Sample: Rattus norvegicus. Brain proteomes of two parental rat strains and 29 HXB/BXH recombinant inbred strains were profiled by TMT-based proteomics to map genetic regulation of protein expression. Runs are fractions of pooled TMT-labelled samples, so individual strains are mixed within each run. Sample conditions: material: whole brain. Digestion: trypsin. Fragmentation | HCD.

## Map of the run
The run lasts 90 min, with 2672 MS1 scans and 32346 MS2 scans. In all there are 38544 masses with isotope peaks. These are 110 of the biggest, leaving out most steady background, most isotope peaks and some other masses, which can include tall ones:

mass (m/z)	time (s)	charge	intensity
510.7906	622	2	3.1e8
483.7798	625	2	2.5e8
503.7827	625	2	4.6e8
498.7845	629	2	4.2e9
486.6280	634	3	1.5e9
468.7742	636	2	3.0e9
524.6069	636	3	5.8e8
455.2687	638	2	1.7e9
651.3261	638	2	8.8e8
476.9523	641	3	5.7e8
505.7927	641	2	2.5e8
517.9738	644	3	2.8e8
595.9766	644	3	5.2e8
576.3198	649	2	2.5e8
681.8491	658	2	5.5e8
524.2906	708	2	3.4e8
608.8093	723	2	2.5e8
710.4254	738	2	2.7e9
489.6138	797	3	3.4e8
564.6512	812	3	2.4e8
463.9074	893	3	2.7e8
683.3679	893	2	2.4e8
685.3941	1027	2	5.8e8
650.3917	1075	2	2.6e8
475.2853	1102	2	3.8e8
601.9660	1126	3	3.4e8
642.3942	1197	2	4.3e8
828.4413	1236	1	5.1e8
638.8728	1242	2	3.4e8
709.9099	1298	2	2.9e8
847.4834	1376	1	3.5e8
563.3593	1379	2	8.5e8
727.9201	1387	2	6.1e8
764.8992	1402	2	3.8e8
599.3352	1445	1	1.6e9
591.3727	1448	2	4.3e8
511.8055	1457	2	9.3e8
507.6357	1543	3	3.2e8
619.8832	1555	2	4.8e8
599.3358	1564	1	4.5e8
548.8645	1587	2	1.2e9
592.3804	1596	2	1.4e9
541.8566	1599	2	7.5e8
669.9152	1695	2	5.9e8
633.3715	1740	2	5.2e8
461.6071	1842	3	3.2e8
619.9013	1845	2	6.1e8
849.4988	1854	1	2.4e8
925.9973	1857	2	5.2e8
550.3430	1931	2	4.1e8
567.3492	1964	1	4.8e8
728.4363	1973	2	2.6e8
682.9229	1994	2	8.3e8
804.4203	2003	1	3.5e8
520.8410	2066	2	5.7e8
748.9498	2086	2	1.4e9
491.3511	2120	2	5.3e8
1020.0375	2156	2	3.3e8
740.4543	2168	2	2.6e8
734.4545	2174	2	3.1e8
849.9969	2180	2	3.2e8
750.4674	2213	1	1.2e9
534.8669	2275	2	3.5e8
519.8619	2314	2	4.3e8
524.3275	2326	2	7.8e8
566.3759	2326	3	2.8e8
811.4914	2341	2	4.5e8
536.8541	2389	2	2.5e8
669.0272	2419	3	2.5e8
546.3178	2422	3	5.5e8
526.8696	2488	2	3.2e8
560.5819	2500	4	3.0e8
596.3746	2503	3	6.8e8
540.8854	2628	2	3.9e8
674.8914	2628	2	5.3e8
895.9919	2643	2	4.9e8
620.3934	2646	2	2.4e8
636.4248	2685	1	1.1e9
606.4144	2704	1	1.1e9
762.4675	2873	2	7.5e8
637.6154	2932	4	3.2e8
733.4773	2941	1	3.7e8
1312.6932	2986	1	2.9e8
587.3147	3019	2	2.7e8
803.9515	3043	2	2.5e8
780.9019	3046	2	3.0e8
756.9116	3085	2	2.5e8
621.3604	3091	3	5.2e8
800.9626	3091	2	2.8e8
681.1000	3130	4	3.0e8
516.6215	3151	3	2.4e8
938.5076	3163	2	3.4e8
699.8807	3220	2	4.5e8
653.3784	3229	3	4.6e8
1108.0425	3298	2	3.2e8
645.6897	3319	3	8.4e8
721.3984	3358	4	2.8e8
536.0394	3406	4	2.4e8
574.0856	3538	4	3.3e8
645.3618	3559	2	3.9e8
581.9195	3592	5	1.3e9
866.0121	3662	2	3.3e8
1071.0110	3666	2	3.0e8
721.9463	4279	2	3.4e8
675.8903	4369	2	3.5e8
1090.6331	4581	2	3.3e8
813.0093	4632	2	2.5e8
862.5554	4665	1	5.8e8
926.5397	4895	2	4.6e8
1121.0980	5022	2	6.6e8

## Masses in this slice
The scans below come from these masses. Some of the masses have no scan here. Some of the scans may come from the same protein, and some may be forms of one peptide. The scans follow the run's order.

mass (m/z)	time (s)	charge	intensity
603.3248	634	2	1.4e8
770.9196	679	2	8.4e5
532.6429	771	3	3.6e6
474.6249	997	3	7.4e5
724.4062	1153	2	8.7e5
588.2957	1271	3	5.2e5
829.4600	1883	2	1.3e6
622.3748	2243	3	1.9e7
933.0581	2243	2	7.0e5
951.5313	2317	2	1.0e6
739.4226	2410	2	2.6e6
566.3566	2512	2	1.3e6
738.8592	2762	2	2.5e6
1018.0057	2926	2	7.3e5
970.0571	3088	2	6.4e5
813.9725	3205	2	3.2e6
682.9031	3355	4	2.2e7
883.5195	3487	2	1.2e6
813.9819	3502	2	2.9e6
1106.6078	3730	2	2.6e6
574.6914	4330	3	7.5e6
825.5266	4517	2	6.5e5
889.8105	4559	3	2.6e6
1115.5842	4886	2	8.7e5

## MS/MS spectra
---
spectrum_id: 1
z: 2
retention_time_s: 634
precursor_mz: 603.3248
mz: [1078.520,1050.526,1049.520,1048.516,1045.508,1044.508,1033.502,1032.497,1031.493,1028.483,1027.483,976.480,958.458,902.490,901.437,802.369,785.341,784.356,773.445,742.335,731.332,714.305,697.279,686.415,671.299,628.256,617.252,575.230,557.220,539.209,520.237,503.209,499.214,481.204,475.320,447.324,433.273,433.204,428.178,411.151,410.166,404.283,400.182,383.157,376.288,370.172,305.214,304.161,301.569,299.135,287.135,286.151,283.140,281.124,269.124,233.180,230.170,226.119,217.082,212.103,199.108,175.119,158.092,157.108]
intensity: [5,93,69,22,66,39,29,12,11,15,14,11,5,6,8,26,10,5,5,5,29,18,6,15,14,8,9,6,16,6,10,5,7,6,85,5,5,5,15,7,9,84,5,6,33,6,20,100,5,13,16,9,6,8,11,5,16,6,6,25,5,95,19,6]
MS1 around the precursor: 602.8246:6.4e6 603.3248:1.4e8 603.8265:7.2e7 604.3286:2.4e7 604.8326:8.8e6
Candidates:
1. [+304.2071]-VAPNSEER (99%)
Fragment ions: y1-H2O = 157.108 | y1-NH3 = 158.092 | y1 = 175.119 | internal PN = 212.103 | internal SE = 217.082 | internal PNS-H2O = 281.124 | internal APN = 283.140 | y2-H2O = 286.151 | y2-NH3 = 287.135 | internal PNS = 299.135 | y2 = 304.161 | cleaved tag = 305.214 | internal APNS = 370.172 | a1 = 376.288 | b1 = 404.283 | internal PNSE = 428.178 | y3 = 433.204 | a2 = 447.324 | b2 = 475.320 | y4-NH3 = 503.209 | y4 = 520.237 | internal PNSEE = 557.220 | y5-NH3 = 617.252 | b4 = 686.415 | y6-NH3 = 714.305 | y6 = 731.332 | b5 = 773.445 | y7-H2O = 784.356 | y7-NH3 = 785.341 | y7 = 802.369 | b6 = 902.490

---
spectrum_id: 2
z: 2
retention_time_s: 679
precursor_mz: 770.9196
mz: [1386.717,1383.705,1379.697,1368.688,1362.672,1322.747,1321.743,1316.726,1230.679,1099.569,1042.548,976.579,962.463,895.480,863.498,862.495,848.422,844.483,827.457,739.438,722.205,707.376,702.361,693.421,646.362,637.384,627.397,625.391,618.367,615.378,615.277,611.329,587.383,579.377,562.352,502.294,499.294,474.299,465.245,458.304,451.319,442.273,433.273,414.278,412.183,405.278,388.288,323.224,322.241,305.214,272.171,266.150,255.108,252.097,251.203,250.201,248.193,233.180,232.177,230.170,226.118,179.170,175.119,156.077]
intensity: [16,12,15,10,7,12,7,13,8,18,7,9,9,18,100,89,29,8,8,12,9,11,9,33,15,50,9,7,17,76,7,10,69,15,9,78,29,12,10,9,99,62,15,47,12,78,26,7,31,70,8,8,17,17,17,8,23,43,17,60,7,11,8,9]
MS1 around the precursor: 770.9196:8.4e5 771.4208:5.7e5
Candidates:
1. [+304.2071]-HGFSDNQK[+304.2071] (99%)
Fragment ions: cleaved tag = 305.214 | a1 = 414.278 | b1 = 442.273 | y1 = 451.319 | b2 = 499.294 | y2-NH3 = 562.352 | y2 = 579.377 | a3 = 618.367 | b3 = 646.362 | y3 = 693.421 | b5 = 848.422 | y5 = 895.480 | b6 = 962.463 | y6 = 1042.548 | y7 = 1099.569

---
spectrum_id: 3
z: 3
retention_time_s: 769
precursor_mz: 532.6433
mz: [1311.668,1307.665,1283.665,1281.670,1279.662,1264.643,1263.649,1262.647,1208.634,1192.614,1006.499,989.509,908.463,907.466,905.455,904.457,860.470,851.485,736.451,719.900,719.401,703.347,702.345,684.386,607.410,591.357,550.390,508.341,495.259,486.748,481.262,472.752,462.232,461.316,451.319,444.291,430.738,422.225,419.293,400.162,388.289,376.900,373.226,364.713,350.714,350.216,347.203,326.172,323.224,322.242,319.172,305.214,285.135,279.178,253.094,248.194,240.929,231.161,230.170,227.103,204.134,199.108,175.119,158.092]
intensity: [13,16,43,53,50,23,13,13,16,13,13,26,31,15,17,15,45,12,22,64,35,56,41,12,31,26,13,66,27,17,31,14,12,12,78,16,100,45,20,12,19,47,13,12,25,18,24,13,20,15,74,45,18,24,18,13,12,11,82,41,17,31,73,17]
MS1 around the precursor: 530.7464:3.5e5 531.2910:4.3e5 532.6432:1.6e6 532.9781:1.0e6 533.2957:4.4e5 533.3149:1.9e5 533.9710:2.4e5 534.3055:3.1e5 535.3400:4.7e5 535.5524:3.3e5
Candidates:
1. [+304.2071]-RFHDEVGK[+304.2071] (99%)
Fragment ions: b1^2+ = 231.161 | cleaved tag = 305.214 | b3-NH3^2+ = 364.713 | b3^2+ = 373.226 | internal FHD = 400.162 | b4-NH3^2+ = 422.225 | b4^2+ = 430.738 | y1 = 451.319 | b1 = 461.316 | b5-NH3^2+ = 486.748 | b5^2+ = 495.259 | y2 = 508.341 | b2-NH3 = 591.357 | y3 = 607.410 | y4 = 736.451 | y5 = 851.485 | b4 = 860.470 | b5 = 989.509

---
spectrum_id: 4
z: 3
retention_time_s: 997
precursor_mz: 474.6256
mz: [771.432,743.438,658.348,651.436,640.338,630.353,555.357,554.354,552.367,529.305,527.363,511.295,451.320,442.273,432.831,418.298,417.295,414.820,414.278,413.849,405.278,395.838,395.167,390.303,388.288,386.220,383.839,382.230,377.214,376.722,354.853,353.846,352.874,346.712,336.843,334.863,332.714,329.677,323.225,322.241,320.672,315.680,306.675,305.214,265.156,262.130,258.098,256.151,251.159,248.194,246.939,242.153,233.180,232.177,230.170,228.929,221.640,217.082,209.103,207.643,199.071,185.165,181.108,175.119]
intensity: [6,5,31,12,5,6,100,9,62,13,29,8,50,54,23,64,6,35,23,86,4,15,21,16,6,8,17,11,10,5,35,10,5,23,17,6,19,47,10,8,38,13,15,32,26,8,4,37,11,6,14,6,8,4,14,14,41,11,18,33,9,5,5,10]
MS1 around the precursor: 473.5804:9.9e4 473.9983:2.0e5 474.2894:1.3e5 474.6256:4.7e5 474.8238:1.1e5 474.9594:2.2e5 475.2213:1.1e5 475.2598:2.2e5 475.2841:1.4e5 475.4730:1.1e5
Candidates:
1. [+304.2071]-HSELVTK[+304.2071] (99%)
Fragment ions: b1^2+ = 221.640 | b2-H2O^2+ = 256.151 | b2^2+ = 265.156 | cleaved tag = 305.214 | b3-H2O^2+ = 320.672 | b3^2+ = 329.677 | b4-H2O^2+ = 377.214 | b4^2+ = 386.220 | a1 = 414.278 | b1 = 442.273 | y1 = 451.320 | b2-H2O = 511.295 | b2 = 529.305 | y2 = 552.367 | a3 = 630.353 | b3-H2O = 640.338 | y3 = 651.436 | b3 = 658.348 | a4 = 743.438 | b4 = 771.432

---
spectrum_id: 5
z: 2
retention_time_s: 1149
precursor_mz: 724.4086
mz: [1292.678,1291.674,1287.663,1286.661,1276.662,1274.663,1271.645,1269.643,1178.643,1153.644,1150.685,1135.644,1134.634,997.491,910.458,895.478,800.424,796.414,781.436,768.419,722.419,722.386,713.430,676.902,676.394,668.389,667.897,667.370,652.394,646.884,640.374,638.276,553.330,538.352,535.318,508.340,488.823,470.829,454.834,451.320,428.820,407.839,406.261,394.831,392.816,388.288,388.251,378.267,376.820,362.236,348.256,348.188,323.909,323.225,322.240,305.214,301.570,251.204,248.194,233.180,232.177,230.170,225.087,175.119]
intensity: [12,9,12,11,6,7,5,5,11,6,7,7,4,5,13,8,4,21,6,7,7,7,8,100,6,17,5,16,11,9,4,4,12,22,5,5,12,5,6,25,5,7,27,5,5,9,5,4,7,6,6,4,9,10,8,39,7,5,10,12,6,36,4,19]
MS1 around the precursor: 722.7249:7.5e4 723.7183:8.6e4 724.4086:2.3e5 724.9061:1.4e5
Candidates:
1. [+304.2071]-TFNENSK[+304.2071] (99%)
Fragment ions: cleaved tag = 305.214 | a1 = 378.267 | b1 = 406.261 | y1 = 451.320 | b2-H2O = 535.318 | y2 = 538.352 | b2 = 553.330 | y3 = 652.394 | b3 = 667.370 | a4 = 768.419 | y4 = 781.436 | b4 = 796.414 | y5 = 895.478 | b5 = 910.458 | b6 = 997.491

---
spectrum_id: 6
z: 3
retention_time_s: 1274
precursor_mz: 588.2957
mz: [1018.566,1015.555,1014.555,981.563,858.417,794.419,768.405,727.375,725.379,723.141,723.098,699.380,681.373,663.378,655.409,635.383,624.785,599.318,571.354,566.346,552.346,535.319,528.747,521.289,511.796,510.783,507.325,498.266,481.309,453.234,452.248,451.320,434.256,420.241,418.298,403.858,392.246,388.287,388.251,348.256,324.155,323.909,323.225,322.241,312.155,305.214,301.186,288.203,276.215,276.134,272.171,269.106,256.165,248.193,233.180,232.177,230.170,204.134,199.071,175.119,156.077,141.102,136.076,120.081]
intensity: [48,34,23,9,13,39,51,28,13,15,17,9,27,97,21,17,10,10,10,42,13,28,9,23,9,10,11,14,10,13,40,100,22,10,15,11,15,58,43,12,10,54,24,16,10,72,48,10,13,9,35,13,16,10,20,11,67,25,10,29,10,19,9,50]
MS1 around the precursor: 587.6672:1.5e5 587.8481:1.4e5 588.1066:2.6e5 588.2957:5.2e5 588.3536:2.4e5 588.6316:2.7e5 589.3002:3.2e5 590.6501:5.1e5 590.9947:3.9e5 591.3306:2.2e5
Candidates:
1. [+304.2071]-M[+15.9949]FQMHSDDK[+304.2071] (99%)
Fragment ions: imm. F = 120.081 | cleaved tag = 305.214 | y1 = 451.320 | b1 = 452.248 | y5^2+ = 453.234 | b2-CH4SO = 535.319 | y2 = 566.346 | b2 = 599.318 | b3-CH4SO = 663.378 | y3 = 681.373 | a3 = 699.380 | b3 = 727.375 | y4 = 768.405 | b4-CH4SO = 794.419 | b4 = 858.417

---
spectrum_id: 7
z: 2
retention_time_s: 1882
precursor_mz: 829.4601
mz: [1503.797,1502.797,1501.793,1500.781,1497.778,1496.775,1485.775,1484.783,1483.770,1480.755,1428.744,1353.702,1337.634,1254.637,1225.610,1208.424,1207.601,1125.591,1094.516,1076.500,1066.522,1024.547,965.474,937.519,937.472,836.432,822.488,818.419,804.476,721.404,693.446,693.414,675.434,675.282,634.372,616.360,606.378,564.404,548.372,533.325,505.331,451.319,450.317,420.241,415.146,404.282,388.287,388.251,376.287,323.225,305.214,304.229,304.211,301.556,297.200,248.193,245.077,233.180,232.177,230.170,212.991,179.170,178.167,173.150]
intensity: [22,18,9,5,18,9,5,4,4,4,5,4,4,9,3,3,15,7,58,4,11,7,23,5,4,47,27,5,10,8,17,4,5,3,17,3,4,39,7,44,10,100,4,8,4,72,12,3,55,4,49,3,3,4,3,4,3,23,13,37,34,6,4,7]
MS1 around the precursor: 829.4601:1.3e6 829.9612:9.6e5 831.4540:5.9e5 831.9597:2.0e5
Candidates:
1. [+304.2071]-VETSDEEIK[+304.2071] (99%)
Fragment ions: internal DE = 245.077 | cleaved tag = 305.214 | a1 = 376.287 | b1 = 404.282 | y1 = 451.319 | a2 = 505.331 | b2 = 533.325 | y2 = 564.404 | a3 = 606.378 | b3-H2O = 616.360 | b3 = 634.372 | y3-H2O = 675.434 | a4 = 693.414 | y3 = 693.446 | b4 = 721.404 | y4-H2O = 804.476 | b5-H2O = 818.419 | y4 = 822.488 | b5 = 836.432 | a6 = 937.472 | y5 = 937.519 | b6 = 965.474 | y6 = 1024.547 | a7 = 1066.522 | b7-H2O = 1076.500 | b7 = 1094.516 | y7 = 1125.591 | b8 = 1207.601 | y8 = 1254.637

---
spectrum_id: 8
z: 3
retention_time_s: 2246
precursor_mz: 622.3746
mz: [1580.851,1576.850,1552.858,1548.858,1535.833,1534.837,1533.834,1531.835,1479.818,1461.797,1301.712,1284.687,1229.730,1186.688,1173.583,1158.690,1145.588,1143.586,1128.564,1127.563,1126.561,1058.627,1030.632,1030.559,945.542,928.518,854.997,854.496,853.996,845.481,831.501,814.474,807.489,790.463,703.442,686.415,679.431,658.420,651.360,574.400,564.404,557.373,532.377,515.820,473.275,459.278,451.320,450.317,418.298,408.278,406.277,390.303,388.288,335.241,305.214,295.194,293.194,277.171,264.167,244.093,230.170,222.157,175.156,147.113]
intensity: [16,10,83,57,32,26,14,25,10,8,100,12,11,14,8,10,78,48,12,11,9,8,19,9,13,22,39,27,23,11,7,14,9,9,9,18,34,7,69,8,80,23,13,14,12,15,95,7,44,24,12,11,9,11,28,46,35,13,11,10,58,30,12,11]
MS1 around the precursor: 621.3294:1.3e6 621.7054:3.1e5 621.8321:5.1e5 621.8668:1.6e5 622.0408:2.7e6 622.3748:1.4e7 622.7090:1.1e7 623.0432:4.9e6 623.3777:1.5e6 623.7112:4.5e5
Candidates:
1. [+304.2071]-IREQNLQDIK[+304.2071] (99%)
Fragment ions: cleaved tag = 305.214 | a1 = 390.303 | b1 = 418.298 | y1 = 451.320 | b5^2+ = 473.275 | b2-NH3 = 557.373 | y2 = 564.404 | b2 = 574.400 | b8^2+ = 651.360 | y3 = 679.431 | b3-NH3 = 686.415 | b3 = 703.442 | y4-NH3 = 790.463 | y4 = 807.489 | b4-NH3 = 814.474 | b4 = 831.501 | b5-NH3 = 928.518 | b5 = 945.542 | a6 = 1030.632 | b6 = 1058.627 | a7 = 1158.690 | b7 = 1186.688 | b8-NH3 = 1284.687 | b8 = 1301.712

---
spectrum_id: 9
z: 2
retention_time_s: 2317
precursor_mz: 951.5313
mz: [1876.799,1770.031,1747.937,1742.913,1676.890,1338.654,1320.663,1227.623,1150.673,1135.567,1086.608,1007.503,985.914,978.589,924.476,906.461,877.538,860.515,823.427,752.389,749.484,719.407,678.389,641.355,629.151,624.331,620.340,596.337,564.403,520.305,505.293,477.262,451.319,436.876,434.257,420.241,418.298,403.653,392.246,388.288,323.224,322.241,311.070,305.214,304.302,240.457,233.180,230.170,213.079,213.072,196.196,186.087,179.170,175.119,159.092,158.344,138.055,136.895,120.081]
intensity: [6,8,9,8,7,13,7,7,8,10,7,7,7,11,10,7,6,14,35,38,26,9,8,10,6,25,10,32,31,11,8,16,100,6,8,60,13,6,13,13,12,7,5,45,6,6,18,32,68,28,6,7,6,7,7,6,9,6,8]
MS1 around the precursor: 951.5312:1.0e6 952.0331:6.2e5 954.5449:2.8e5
Candidates:
1. [+304.2071]-DGFQATTQGQLK[+304.2071] (99%)
Fragment ions: imm. F = 120.081 | internal QG = 186.087 | cleaved tag = 305.214 | a1 = 392.246 | b1 = 420.241 | y1 = 451.319 | b2 = 477.262 | y2 = 564.403 | a3 = 596.337 | b3 = 624.331 | y4 = 749.484 | b4 = 752.389 | b5 = 823.427 | y5-NH3 = 860.515 | y5 = 877.538 | b6-H2O = 906.461 | b6 = 924.476 | y6 = 978.589 | b7-H2O = 1007.503 | b8-H2O = 1135.567 | y8 = 1150.673 | b10 = 1338.654

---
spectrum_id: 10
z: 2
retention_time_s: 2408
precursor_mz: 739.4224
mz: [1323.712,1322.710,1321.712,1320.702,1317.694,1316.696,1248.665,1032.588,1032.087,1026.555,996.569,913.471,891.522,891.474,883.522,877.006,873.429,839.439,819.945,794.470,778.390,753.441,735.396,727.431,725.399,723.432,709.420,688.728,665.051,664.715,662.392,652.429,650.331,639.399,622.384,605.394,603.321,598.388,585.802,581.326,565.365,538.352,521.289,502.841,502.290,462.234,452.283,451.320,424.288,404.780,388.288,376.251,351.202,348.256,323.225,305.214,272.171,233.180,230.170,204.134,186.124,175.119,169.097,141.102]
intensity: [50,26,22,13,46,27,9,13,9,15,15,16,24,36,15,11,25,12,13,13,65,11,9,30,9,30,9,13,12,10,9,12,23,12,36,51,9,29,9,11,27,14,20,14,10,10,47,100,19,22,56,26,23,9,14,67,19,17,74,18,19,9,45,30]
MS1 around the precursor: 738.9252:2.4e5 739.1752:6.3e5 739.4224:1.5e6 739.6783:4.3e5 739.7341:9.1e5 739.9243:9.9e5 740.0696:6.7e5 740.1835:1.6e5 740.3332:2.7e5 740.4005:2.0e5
Candidates:
1. [+304.2071]-FLC[+57.0215]NTSK[+304.2071] (99%)
Fragment ions: cleaved tag = 305.214 | a1 = 424.288 | y1 = 451.320 | b1 = 452.283 | y2 = 538.352 | b2 = 565.365 | y3 = 639.399 | b3 = 725.399 | y4 = 753.441 | b4 = 839.439 | y5 = 913.471 | y6 = 1026.555

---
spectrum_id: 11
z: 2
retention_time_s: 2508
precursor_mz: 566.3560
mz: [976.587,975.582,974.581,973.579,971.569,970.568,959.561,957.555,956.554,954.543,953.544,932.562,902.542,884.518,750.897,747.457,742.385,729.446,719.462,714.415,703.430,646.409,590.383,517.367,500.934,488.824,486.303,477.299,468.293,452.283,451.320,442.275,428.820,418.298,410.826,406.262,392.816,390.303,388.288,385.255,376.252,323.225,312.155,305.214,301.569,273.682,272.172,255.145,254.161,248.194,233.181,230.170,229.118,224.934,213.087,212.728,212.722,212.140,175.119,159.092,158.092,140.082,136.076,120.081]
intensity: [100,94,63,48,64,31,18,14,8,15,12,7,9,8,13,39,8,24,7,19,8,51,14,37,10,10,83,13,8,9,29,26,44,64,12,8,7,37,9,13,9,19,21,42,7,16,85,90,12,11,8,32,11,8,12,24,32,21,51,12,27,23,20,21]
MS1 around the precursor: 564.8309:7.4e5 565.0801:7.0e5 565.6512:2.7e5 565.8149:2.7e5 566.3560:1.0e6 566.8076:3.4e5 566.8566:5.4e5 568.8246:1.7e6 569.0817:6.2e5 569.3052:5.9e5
Candidates:
1. [+304.2071]-LVETIPR (45%)
2. [+304.2071]-LVETLPR (45%)
3. none of these (10%)
Fragment ions (first sequence): y1-NH3 = 158.092 | y1 = 175.119 | y2-H2O = 254.161 | y2-NH3 = 255.145 | y2 = 272.172 | cleaved tag = 305.214 | y3 = 385.255 | a1 = 390.303 | b1 = 418.298 | y4-H2O = 468.293 | y4 = 486.303 | b2 = 517.367 | b3 = 646.409 | y6 = 714.415 | a4 = 719.462 | b4-H2O = 729.446 | b4 = 747.457

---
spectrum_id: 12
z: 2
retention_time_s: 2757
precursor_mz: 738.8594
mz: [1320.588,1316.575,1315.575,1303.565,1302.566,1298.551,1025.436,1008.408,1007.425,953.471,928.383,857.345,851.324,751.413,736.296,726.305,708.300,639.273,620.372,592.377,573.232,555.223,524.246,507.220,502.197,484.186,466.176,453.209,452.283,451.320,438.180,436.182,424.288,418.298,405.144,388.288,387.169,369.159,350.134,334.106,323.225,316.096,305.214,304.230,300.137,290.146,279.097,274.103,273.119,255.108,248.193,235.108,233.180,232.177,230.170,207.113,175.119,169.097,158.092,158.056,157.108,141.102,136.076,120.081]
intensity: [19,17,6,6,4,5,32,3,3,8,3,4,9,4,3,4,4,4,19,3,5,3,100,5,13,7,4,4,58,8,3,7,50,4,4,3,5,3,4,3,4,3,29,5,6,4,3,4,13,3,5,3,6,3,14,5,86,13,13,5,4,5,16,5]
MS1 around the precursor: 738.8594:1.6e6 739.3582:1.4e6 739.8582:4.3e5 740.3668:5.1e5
Candidates:
1. [+304.2071]-FPAMSDAYDR (99%)
Fragment ions: imm. F = 120.081 | imm. Y = 136.076 | internal PA-CO = 141.102 | y1-H2O = 157.108 | y1-NH3 = 158.092 | internal PA = 169.097 | y1 = 175.119 | internal AY-CO = 207.113 | internal AY = 235.108 | y2-NH3 = 273.119 | internal SDA = 274.103 | internal YD = 279.097 | y2 = 290.146 | internal PAM = 300.137 | cleaved tag = 305.214 | internal MSD-H2O = 316.096 | internal MSD = 334.106 | internal DAY = 350.134 | internal PAMS = 387.169 | internal AMSD = 405.144 | a1 = 424.288 | y3-NH3 = 436.182 | b1 = 452.283 | y3 = 453.209 | internal PAMSD = 502.197 | y4-NH3 = 507.220 | y4 = 524.246 | internal PAMSDA = 573.232 | a3 = 592.377 | b3 = 620.372 | y5 = 639.273 | y6-H2O = 708.300 | y6 = 726.305 | b4 = 751.413 | y7 = 857.345 | y8 = 928.383 | b6 = 953.471 | y9-H2O = 1007.425 | y9-NH3 = 1008.408 | y9 = 1025.436

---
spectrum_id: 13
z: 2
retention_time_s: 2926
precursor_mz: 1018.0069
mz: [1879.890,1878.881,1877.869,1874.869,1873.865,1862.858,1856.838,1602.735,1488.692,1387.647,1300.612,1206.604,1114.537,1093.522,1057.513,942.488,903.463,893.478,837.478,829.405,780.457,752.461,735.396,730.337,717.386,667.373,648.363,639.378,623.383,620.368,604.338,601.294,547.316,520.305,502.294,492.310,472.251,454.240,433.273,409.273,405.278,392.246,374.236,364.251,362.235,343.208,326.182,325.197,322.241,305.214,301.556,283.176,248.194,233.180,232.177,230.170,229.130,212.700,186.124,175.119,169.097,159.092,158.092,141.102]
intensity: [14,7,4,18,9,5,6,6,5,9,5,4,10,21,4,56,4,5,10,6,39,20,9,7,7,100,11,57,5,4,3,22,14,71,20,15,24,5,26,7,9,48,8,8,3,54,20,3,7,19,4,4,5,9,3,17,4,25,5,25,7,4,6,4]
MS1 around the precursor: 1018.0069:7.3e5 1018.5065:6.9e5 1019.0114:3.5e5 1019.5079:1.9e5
Candidates:
1. [+304.2071]-QNTSWGDIVEEEPAR (99%)
Fragment ions: y1-NH3 = 158.092 | imm. W = 159.092 | y1 = 175.119 | y2-NH3 = 229.130 | cleaved tag = 305.214 | y3-H2O = 325.197 | y3-NH3 = 326.182 | y3 = 343.208 | a1 = 405.278 | b1 = 433.273 | y4-H2O = 454.240 | y4 = 472.251 | b2 = 547.316 | y5 = 601.294 | a3 = 620.368 | b3 = 648.363 | b4-H2O = 717.386 | y6 = 730.337 | b4 = 735.396 | y7 = 829.405 | b5-H2O = 903.463 | y8 = 942.488 | y9 = 1057.513 | b7 = 1093.522 | y10 = 1114.537 | b8 = 1206.604 | y11 = 1300.612 | y12 = 1387.647 | y13 = 1488.692 | y14 = 1602.735

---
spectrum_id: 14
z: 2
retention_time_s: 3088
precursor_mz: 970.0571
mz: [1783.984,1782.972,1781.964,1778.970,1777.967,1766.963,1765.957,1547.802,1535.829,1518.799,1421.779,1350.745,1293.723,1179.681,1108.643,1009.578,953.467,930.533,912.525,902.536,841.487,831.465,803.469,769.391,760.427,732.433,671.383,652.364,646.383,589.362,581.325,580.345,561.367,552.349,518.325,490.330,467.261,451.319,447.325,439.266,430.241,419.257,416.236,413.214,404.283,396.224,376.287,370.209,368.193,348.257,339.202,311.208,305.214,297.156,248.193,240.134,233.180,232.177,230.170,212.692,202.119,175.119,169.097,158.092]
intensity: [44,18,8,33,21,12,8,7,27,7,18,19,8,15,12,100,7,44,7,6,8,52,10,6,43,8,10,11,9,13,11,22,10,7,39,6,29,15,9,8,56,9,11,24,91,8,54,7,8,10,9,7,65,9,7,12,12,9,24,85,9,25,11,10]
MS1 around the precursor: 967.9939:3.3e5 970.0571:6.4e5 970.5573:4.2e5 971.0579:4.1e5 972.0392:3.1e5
Candidates:
1. [+304.2071]-VNAGNAVPAAVGAIPASR (99%)
Fragment ions: y1-NH3 = 158.092 | internal PA = 169.097 | y1 = 175.119 | internal PAA = 240.134 | cleaved tag = 305.214 | internal AVPA = 339.202 | a1 = 376.287 | internal PAAVG = 396.224 | b1 = 404.283 | y4-NH3 = 413.214 | y4 = 430.241 | internal PAAVGA = 467.261 | a2 = 490.330 | b2 = 518.325 | a3 = 561.367 | b3 = 589.362 | b4 = 646.383 | y7 = 671.383 | a5 = 732.433 | b5 = 760.427 | a6 = 803.469 | b6 = 831.465 | y9 = 841.487 | a7 = 902.536 | y10 = 912.525 | b7 = 930.533 | y11 = 1009.578 | y12 = 1108.643 | y13 = 1179.681 | y14 = 1293.723 | y15 = 1350.745 | y16 = 1421.779 | y17-NH3 = 1518.799 | y17 = 1535.829

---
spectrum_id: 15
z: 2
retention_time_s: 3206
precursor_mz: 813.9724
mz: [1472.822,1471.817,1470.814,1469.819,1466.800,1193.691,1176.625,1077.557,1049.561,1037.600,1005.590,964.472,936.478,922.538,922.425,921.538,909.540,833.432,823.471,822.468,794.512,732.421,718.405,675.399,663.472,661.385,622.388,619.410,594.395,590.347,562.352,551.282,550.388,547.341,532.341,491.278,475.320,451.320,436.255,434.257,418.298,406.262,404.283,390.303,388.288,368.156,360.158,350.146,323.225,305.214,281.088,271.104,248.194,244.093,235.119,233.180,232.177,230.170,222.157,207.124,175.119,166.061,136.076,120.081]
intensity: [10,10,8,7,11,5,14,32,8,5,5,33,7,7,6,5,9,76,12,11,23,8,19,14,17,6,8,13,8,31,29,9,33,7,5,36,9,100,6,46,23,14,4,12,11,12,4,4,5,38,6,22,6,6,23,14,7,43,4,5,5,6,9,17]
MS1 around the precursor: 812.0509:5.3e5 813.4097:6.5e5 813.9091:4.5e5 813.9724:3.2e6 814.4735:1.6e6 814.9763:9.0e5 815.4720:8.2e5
Candidates:
1. [+304.2071]-EGVQDMLVK[+304.2071] (99%)
Fragment ions: internal QD = 244.093 | cleaved tag = 305.214 | internal DML = 360.158 | a1 = 406.262 | b1 = 434.257 | y1 = 451.320 | b2 = 491.278 | y2 = 550.388 | a3 = 562.352 | b3 = 590.347 | y3 = 663.472 | b4 = 718.405 | y4 = 794.512 | b5 = 833.432 | y5 = 909.540 | a6 = 936.478 | b6 = 964.472 | y6 = 1037.600 | a7 = 1049.561 | b7 = 1077.557 | b8 = 1176.625 | y8 = 1193.691

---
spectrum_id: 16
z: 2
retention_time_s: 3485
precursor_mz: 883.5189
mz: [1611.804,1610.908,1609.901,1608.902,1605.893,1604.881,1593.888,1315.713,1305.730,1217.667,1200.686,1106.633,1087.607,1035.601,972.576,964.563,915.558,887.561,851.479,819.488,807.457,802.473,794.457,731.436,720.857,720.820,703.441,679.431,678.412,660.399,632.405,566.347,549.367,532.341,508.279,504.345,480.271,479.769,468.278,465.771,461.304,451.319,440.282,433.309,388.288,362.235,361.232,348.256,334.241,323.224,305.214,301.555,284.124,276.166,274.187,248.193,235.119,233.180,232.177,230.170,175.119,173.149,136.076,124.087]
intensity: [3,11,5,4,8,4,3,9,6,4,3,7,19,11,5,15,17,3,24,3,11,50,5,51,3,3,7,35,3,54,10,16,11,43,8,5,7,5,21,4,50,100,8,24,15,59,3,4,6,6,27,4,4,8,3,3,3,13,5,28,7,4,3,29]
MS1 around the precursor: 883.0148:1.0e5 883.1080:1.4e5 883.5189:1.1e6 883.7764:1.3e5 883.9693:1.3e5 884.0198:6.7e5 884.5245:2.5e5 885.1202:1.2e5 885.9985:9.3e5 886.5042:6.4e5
Candidates:
1. [+304.2071]-GVAQAALGDLDK[+304.2071] (99%)
Fragment ions: cleaved tag = 305.214 | a1 = 334.241 | b1 = 362.235 | a2 = 433.309 | y1 = 451.319 | b2 = 461.304 | a3 = 504.345 | b3 = 532.341 | y2 = 566.347 | a4 = 632.405 | b4 = 660.399 | y3 = 679.431 | a5 = 703.441 | b5 = 731.436 | y4 = 794.457 | b6 = 802.473 | y5 = 851.479 | a7 = 887.561 | b7 = 915.558 | y6 = 964.563 | b8 = 972.576 | y7 = 1035.601 | b9 = 1087.607 | y8 = 1106.633 | b10 = 1200.686 | y9-NH3 = 1217.667 | y10 = 1305.730 | b11 = 1315.713

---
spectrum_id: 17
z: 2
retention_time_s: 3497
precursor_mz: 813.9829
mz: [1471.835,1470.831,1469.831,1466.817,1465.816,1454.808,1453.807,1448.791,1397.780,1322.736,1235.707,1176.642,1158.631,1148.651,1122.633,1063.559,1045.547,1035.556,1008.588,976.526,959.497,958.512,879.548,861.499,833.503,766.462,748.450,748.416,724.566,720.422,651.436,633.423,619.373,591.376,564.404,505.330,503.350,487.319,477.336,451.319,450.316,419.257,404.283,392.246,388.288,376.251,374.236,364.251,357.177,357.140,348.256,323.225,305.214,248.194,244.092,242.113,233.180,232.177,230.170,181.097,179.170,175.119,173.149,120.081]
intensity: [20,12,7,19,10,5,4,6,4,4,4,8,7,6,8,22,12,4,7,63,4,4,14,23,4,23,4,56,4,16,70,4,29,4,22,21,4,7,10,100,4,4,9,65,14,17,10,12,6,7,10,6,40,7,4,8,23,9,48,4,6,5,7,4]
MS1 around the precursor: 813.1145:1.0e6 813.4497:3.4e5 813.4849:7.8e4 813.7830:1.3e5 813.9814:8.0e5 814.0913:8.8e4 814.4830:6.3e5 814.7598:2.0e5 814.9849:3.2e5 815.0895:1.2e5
Candidates:
1. [+304.2071]-SLNELDSLK[+304.2071] (99%)
Fragment ions: internal NE = 244.092 | cleaved tag = 305.214 | internal LNE = 357.177 | a1 = 364.251 | b1 = 392.246 | y1 = 451.319 | a2 = 477.336 | b2-H2O = 487.319 | b2 = 505.330 | y2 = 564.404 | a3 = 591.376 | b3 = 619.373 | y3-H2O = 633.423 | y3 = 651.436 | a4 = 720.422 | b4 = 748.416 | y4-H2O = 748.450 | y4 = 766.462 | a5 = 833.503 | b5 = 861.499 | y5 = 879.548 | b6-H2O = 958.512 | b6-NH3 = 959.497 | b6 = 976.526 | y6 = 1008.588 | a7 = 1035.556 | b7-H2O = 1045.547 | b7 = 1063.559 | y7 = 1122.633 | a8 = 1148.651 | b8-H2O = 1158.631 | b8 = 1176.642 | y8 = 1235.707

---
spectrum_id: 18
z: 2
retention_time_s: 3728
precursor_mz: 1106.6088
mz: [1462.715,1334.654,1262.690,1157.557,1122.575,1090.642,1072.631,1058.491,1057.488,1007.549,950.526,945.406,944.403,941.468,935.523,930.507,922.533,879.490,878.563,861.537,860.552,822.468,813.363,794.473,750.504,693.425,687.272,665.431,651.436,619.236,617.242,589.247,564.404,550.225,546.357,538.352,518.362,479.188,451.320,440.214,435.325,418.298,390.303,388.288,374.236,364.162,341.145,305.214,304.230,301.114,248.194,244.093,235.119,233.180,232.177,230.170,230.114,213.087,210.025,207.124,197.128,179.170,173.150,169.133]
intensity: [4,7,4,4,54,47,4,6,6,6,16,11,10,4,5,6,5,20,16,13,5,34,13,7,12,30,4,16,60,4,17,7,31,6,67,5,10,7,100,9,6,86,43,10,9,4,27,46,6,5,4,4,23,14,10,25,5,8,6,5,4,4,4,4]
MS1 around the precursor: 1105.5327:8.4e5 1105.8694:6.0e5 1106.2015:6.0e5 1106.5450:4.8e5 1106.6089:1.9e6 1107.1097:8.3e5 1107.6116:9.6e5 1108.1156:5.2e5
Candidates:
1. [+304.2071]-LQFEGAGDPDQVSLK[+304.2071] (99%)
Fragment ions: internal DP = 213.087 | internal DQ = 244.093 | internal GAGD = 301.114 | cleaved tag = 305.214 | internal PDQ = 341.145 | a1 = 390.303 | b1 = 418.298 | internal PDQV = 440.214 | y1 = 451.320 | a2 = 518.362 | b2 = 546.357 | y2 = 564.404 | y3 = 651.436 | a3 = 665.431 | b3 = 693.425 | y4 = 750.504 | a4 = 794.473 | b4 = 822.468 | y5-H2O = 860.552 | y5-NH3 = 861.537 | y5 = 878.563 | b5 = 879.490 | a6 = 922.533 | b6 = 950.526 | b7 = 1007.549 | y7-H2O = 1072.631 | y7 = 1090.642 | b8 = 1122.575 | y9 = 1262.690 | b10 = 1334.654 | b11 = 1462.715

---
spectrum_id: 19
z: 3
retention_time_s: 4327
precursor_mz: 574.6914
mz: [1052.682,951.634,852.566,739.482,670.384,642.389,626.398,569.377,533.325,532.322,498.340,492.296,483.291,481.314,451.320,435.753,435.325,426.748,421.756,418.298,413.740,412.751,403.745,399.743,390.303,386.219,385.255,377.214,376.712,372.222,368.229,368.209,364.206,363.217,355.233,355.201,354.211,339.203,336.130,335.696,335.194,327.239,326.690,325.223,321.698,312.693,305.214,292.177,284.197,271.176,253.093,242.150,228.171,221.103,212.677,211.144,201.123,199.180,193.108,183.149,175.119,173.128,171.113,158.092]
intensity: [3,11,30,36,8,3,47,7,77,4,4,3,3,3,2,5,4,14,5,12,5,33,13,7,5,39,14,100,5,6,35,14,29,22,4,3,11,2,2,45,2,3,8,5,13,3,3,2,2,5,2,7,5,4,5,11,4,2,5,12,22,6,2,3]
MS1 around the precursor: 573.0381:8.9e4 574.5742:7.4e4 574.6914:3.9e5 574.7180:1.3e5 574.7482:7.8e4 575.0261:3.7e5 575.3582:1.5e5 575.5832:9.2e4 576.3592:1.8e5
Candidates:
1. [+304.2071]-IDHTVLLGALPLR (99%)
Fragment ions: y1-NH3 = 158.092 | internal LG = 171.113 | internal TV-CO = 173.128 | y1 = 175.119 | internal LP-CO = 183.149 | internal TV = 201.123 | internal LP = 211.144 | internal LGA = 242.150 | internal DH = 253.093 | y2-NH3 = 271.176 | internal LLG = 284.197 | cleaved tag = 305.214 | b3-H2O^2+ = 326.690 | b3^2+ = 335.696 | internal GALP = 339.203 | internal LLGA = 355.233 | y3-NH3 = 368.229 | b4-H2O^2+ = 377.214 | y3 = 385.255 | b4^2+ = 386.219 | a1 = 390.303 | b1 = 418.298 | b5-H2O^2+ = 426.748 | b5^2+ = 435.753 | y4-NH3 = 481.314 | b6-H2O^2+ = 483.291 | b6^2+ = 492.296 | y4 = 498.340 | b2 = 533.325 | y5 = 569.377 | y6 = 626.398 | a3 = 642.389 | b3 = 670.384 | y7 = 739.482 | y8 = 852.566 | y9 = 951.634 | y10 = 1052.682

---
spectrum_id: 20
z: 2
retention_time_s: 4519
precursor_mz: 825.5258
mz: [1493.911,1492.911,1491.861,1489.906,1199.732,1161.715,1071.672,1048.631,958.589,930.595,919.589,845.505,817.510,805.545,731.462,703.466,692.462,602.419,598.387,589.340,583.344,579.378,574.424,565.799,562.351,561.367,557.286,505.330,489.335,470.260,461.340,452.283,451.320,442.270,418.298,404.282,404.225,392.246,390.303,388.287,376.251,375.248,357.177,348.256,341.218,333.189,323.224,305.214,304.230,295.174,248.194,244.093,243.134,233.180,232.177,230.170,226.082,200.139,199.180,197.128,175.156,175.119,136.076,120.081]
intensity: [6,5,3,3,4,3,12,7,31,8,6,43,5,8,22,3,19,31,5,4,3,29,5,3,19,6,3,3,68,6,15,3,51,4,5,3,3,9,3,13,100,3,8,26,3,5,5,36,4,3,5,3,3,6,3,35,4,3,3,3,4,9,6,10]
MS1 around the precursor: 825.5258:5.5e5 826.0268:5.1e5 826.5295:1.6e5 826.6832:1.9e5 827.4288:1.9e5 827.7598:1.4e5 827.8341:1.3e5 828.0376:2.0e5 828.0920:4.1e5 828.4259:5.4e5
Candidates:
1. [+304.2071]-AIIENLIQK[+304.2071] (99%)
Fragment ions: internal EN-H2O = 226.082 | internal IE = 243.134 | internal EN = 244.093 | cleaved tag = 305.214 | internal NLI = 341.218 | a1 = 348.256 | internal IEN = 357.177 | b1 = 376.251 | y1 = 451.320 | a2 = 461.340 | internal IIEN = 470.260 | b2 = 489.335 | y2-H2O = 561.367 | y2-NH3 = 562.351 | a3 = 574.424 | y2 = 579.378 | b3 = 602.419 | y3 = 692.462 | a4 = 703.466 | b4 = 731.462 | y4 = 805.545 | a5 = 817.510 | b5 = 845.505 | y5 = 919.589 | a6 = 930.595 | b6 = 958.589 | y6 = 1048.631 | b7 = 1071.672 | y7 = 1161.715 | b8 = 1199.732

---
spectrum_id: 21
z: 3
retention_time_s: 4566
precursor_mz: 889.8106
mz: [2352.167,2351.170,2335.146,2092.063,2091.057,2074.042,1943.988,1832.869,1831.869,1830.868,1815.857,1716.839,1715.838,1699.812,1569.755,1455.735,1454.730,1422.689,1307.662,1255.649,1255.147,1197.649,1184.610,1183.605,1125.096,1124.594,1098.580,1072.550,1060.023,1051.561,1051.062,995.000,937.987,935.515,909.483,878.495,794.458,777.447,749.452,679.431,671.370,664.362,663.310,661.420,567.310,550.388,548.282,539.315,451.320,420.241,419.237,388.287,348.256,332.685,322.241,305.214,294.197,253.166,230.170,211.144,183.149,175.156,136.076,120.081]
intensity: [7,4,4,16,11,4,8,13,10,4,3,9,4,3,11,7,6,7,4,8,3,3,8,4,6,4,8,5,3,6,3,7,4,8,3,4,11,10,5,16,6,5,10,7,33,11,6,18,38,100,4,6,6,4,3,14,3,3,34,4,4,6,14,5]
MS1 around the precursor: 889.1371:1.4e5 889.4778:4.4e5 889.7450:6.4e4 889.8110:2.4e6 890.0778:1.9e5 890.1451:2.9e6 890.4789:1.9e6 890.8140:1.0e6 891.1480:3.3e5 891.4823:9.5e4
Candidates:
1. [+304.2071]-DFPLTGYVELRYDDEVK[+304.2071] (99%)
Fragment ions: imm. F = 120.081 | imm. Y = 136.076 | internal PL-CO = 183.149 | internal PL = 211.144 | cleaved tag = 305.214 | b1 = 420.241 | y1 = 451.320 | a2 = 539.315 | internal LRYD = 548.282 | y2 = 550.388 | b2 = 567.310 | y3-H2O = 661.420 | b3 = 664.362 | y8^2+ = 671.370 | y3 = 679.431 | a4 = 749.452 | b4 = 777.447 | y4 = 794.458 | b5 = 878.495 | y5 = 909.483 | b6 = 935.515 | b14^2+ = 995.000 | y15^2+ = 1051.062 | y15^2+ isotope = 1051.561 | y6 = 1072.550 | b7 = 1098.580 | y16^2+ = 1124.594 | y16^2+ isotope = 1125.096 | b8 = 1197.649

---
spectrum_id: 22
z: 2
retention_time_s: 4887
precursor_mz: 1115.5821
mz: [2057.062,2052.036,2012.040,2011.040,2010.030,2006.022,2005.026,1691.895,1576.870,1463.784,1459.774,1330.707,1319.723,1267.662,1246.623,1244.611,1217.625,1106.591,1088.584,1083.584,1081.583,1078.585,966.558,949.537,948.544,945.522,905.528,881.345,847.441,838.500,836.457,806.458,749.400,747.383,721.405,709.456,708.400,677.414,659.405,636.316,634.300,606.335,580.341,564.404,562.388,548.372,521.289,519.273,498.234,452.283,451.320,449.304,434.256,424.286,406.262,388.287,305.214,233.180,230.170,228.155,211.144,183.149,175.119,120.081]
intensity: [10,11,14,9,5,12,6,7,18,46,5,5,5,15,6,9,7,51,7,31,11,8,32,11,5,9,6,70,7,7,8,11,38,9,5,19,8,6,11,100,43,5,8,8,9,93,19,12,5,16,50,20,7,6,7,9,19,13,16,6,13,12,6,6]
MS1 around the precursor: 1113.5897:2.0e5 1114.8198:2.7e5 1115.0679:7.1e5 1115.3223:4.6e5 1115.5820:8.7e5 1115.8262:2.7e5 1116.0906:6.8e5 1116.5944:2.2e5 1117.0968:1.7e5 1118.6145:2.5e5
Candidates:
1. [+304.2071]-FQQQLEQLSAM[+15.9949]GFLNR (90%)
Fragment ions: imm. F = 120.081 | y1 = 175.119 | cleaved tag = 305.214 | a1 = 424.286 | b1 = 452.283 | b2 = 580.341 | y5 = 606.335 | b3 = 708.400 | b4 = 836.457 | y8-CH4SO = 847.441 | b5 = 949.537 | b6 = 1078.585 | precursor-CH4SO^2+ = 1083.584 | y10-CH4SO = 1088.584 | y11-CH4SO = 1217.625 | b8 = 1319.723 | y12-CH4SO = 1330.707 | b10-H2O = 1459.774

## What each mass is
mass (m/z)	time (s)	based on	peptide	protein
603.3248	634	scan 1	[+304.2071]-VAPNSEER	Acot9
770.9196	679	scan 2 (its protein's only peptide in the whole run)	[+304.2071]-HGFSDNQK[+304.2071]	Pcnp (rests on one peptide)
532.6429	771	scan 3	[+304.2071]-RFHDEVGK[+304.2071]	a variant or close relative of Ears2
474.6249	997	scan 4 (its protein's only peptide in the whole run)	[+304.2071]-HSELVTK[+304.2071]	Crocc2 (rests on one peptide)
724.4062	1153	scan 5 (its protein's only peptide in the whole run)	[+304.2071]-TFNENSK[+304.2071]	Pcdh19 (rests on one peptide)
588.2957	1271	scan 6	[+304.2071]-M[+15.9949]FQMHSDDK[+304.2071]	Acot9
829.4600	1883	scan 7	[+304.2071]-VETSDEEIK[+304.2071]	Ephx1
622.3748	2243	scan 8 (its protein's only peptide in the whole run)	[+304.2071]-IREQNLQDIK[+304.2071]	Add1 (rests on one peptide)
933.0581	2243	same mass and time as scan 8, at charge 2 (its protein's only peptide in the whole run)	[+304.2071]-IREQNLQDIK[+304.2071]	Add1 (rests on one peptide)
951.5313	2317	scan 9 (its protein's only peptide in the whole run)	[+304.2071]-DGFQATTQGQLK[+304.2071]	Dock1 (rests on one peptide)
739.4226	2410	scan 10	[+304.2071]-FLC[+57.0215]NTSK[+304.2071]	Ptpmt1
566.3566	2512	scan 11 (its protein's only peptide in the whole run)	[+304.2071]-LVETIPR (I or L uncertain)	Ccdc175 (rests on one peptide)
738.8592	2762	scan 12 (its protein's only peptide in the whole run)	[+304.2071]-FPAMSDAYDR	Pnp (rests on one peptide)
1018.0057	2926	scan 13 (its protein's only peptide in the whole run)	[+304.2071]-QNTSWGDIVEEEPAR	Scaper (rests on one peptide)
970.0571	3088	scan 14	[+304.2071]-VNAGNAVPAAVGAIPASR	Ears2
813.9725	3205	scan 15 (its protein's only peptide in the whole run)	[+304.2071]-EGVQDMLVK[+304.2071]	Sgsm3 (rests on one peptide)
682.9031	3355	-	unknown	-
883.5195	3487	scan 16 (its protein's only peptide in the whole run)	[+304.2071]-GVAQAALGDLDK[+304.2071]	Fkbpl (rests on one peptide)
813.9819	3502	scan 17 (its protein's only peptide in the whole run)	[+304.2071]-SLNELDSLK[+304.2071]	Osbp2 (rests on one peptide)
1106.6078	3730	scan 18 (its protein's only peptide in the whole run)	[+304.2071]-LQFEGAGDPDQVSLK[+304.2071]	Vip (rests on one peptide)
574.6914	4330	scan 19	[+304.2071]-IDHTVLLGALPLR	Ptpmt1
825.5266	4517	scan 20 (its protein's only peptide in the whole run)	[+304.2071]-AIIENLIQK[+304.2071]	Cpd (rests on one peptide)
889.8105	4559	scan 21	[+304.2071]-DFPLTGYVELRYDDEVK[+304.2071]	Ndufs3
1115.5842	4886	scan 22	[+304.2071]-FQQQLEQLSAM[+15.9949]GFLNR	Ubqln1

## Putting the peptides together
- Scans 1 and 6: 2 peptides of Acyl-CoA thioesterase 9 (Acot9, Q5U2X8). These scans cover residues 184-192 and 251-258 of its 439 residues.
- Scans 3 and 14: 2 peptides of Nondiscriminating glutamyl-tRNA synthetase EARS2, mitochondrial (Ears2, M0RAI4) or of its close relatives.
- Scans 10 and 19: 2 peptides of Phosphatidylglycerophosphatase and protein-tyrosine phosphatase 1 (Ptpmt1, P0C089). These scans cover residues 41-53 and 79-85 of its 193 residues.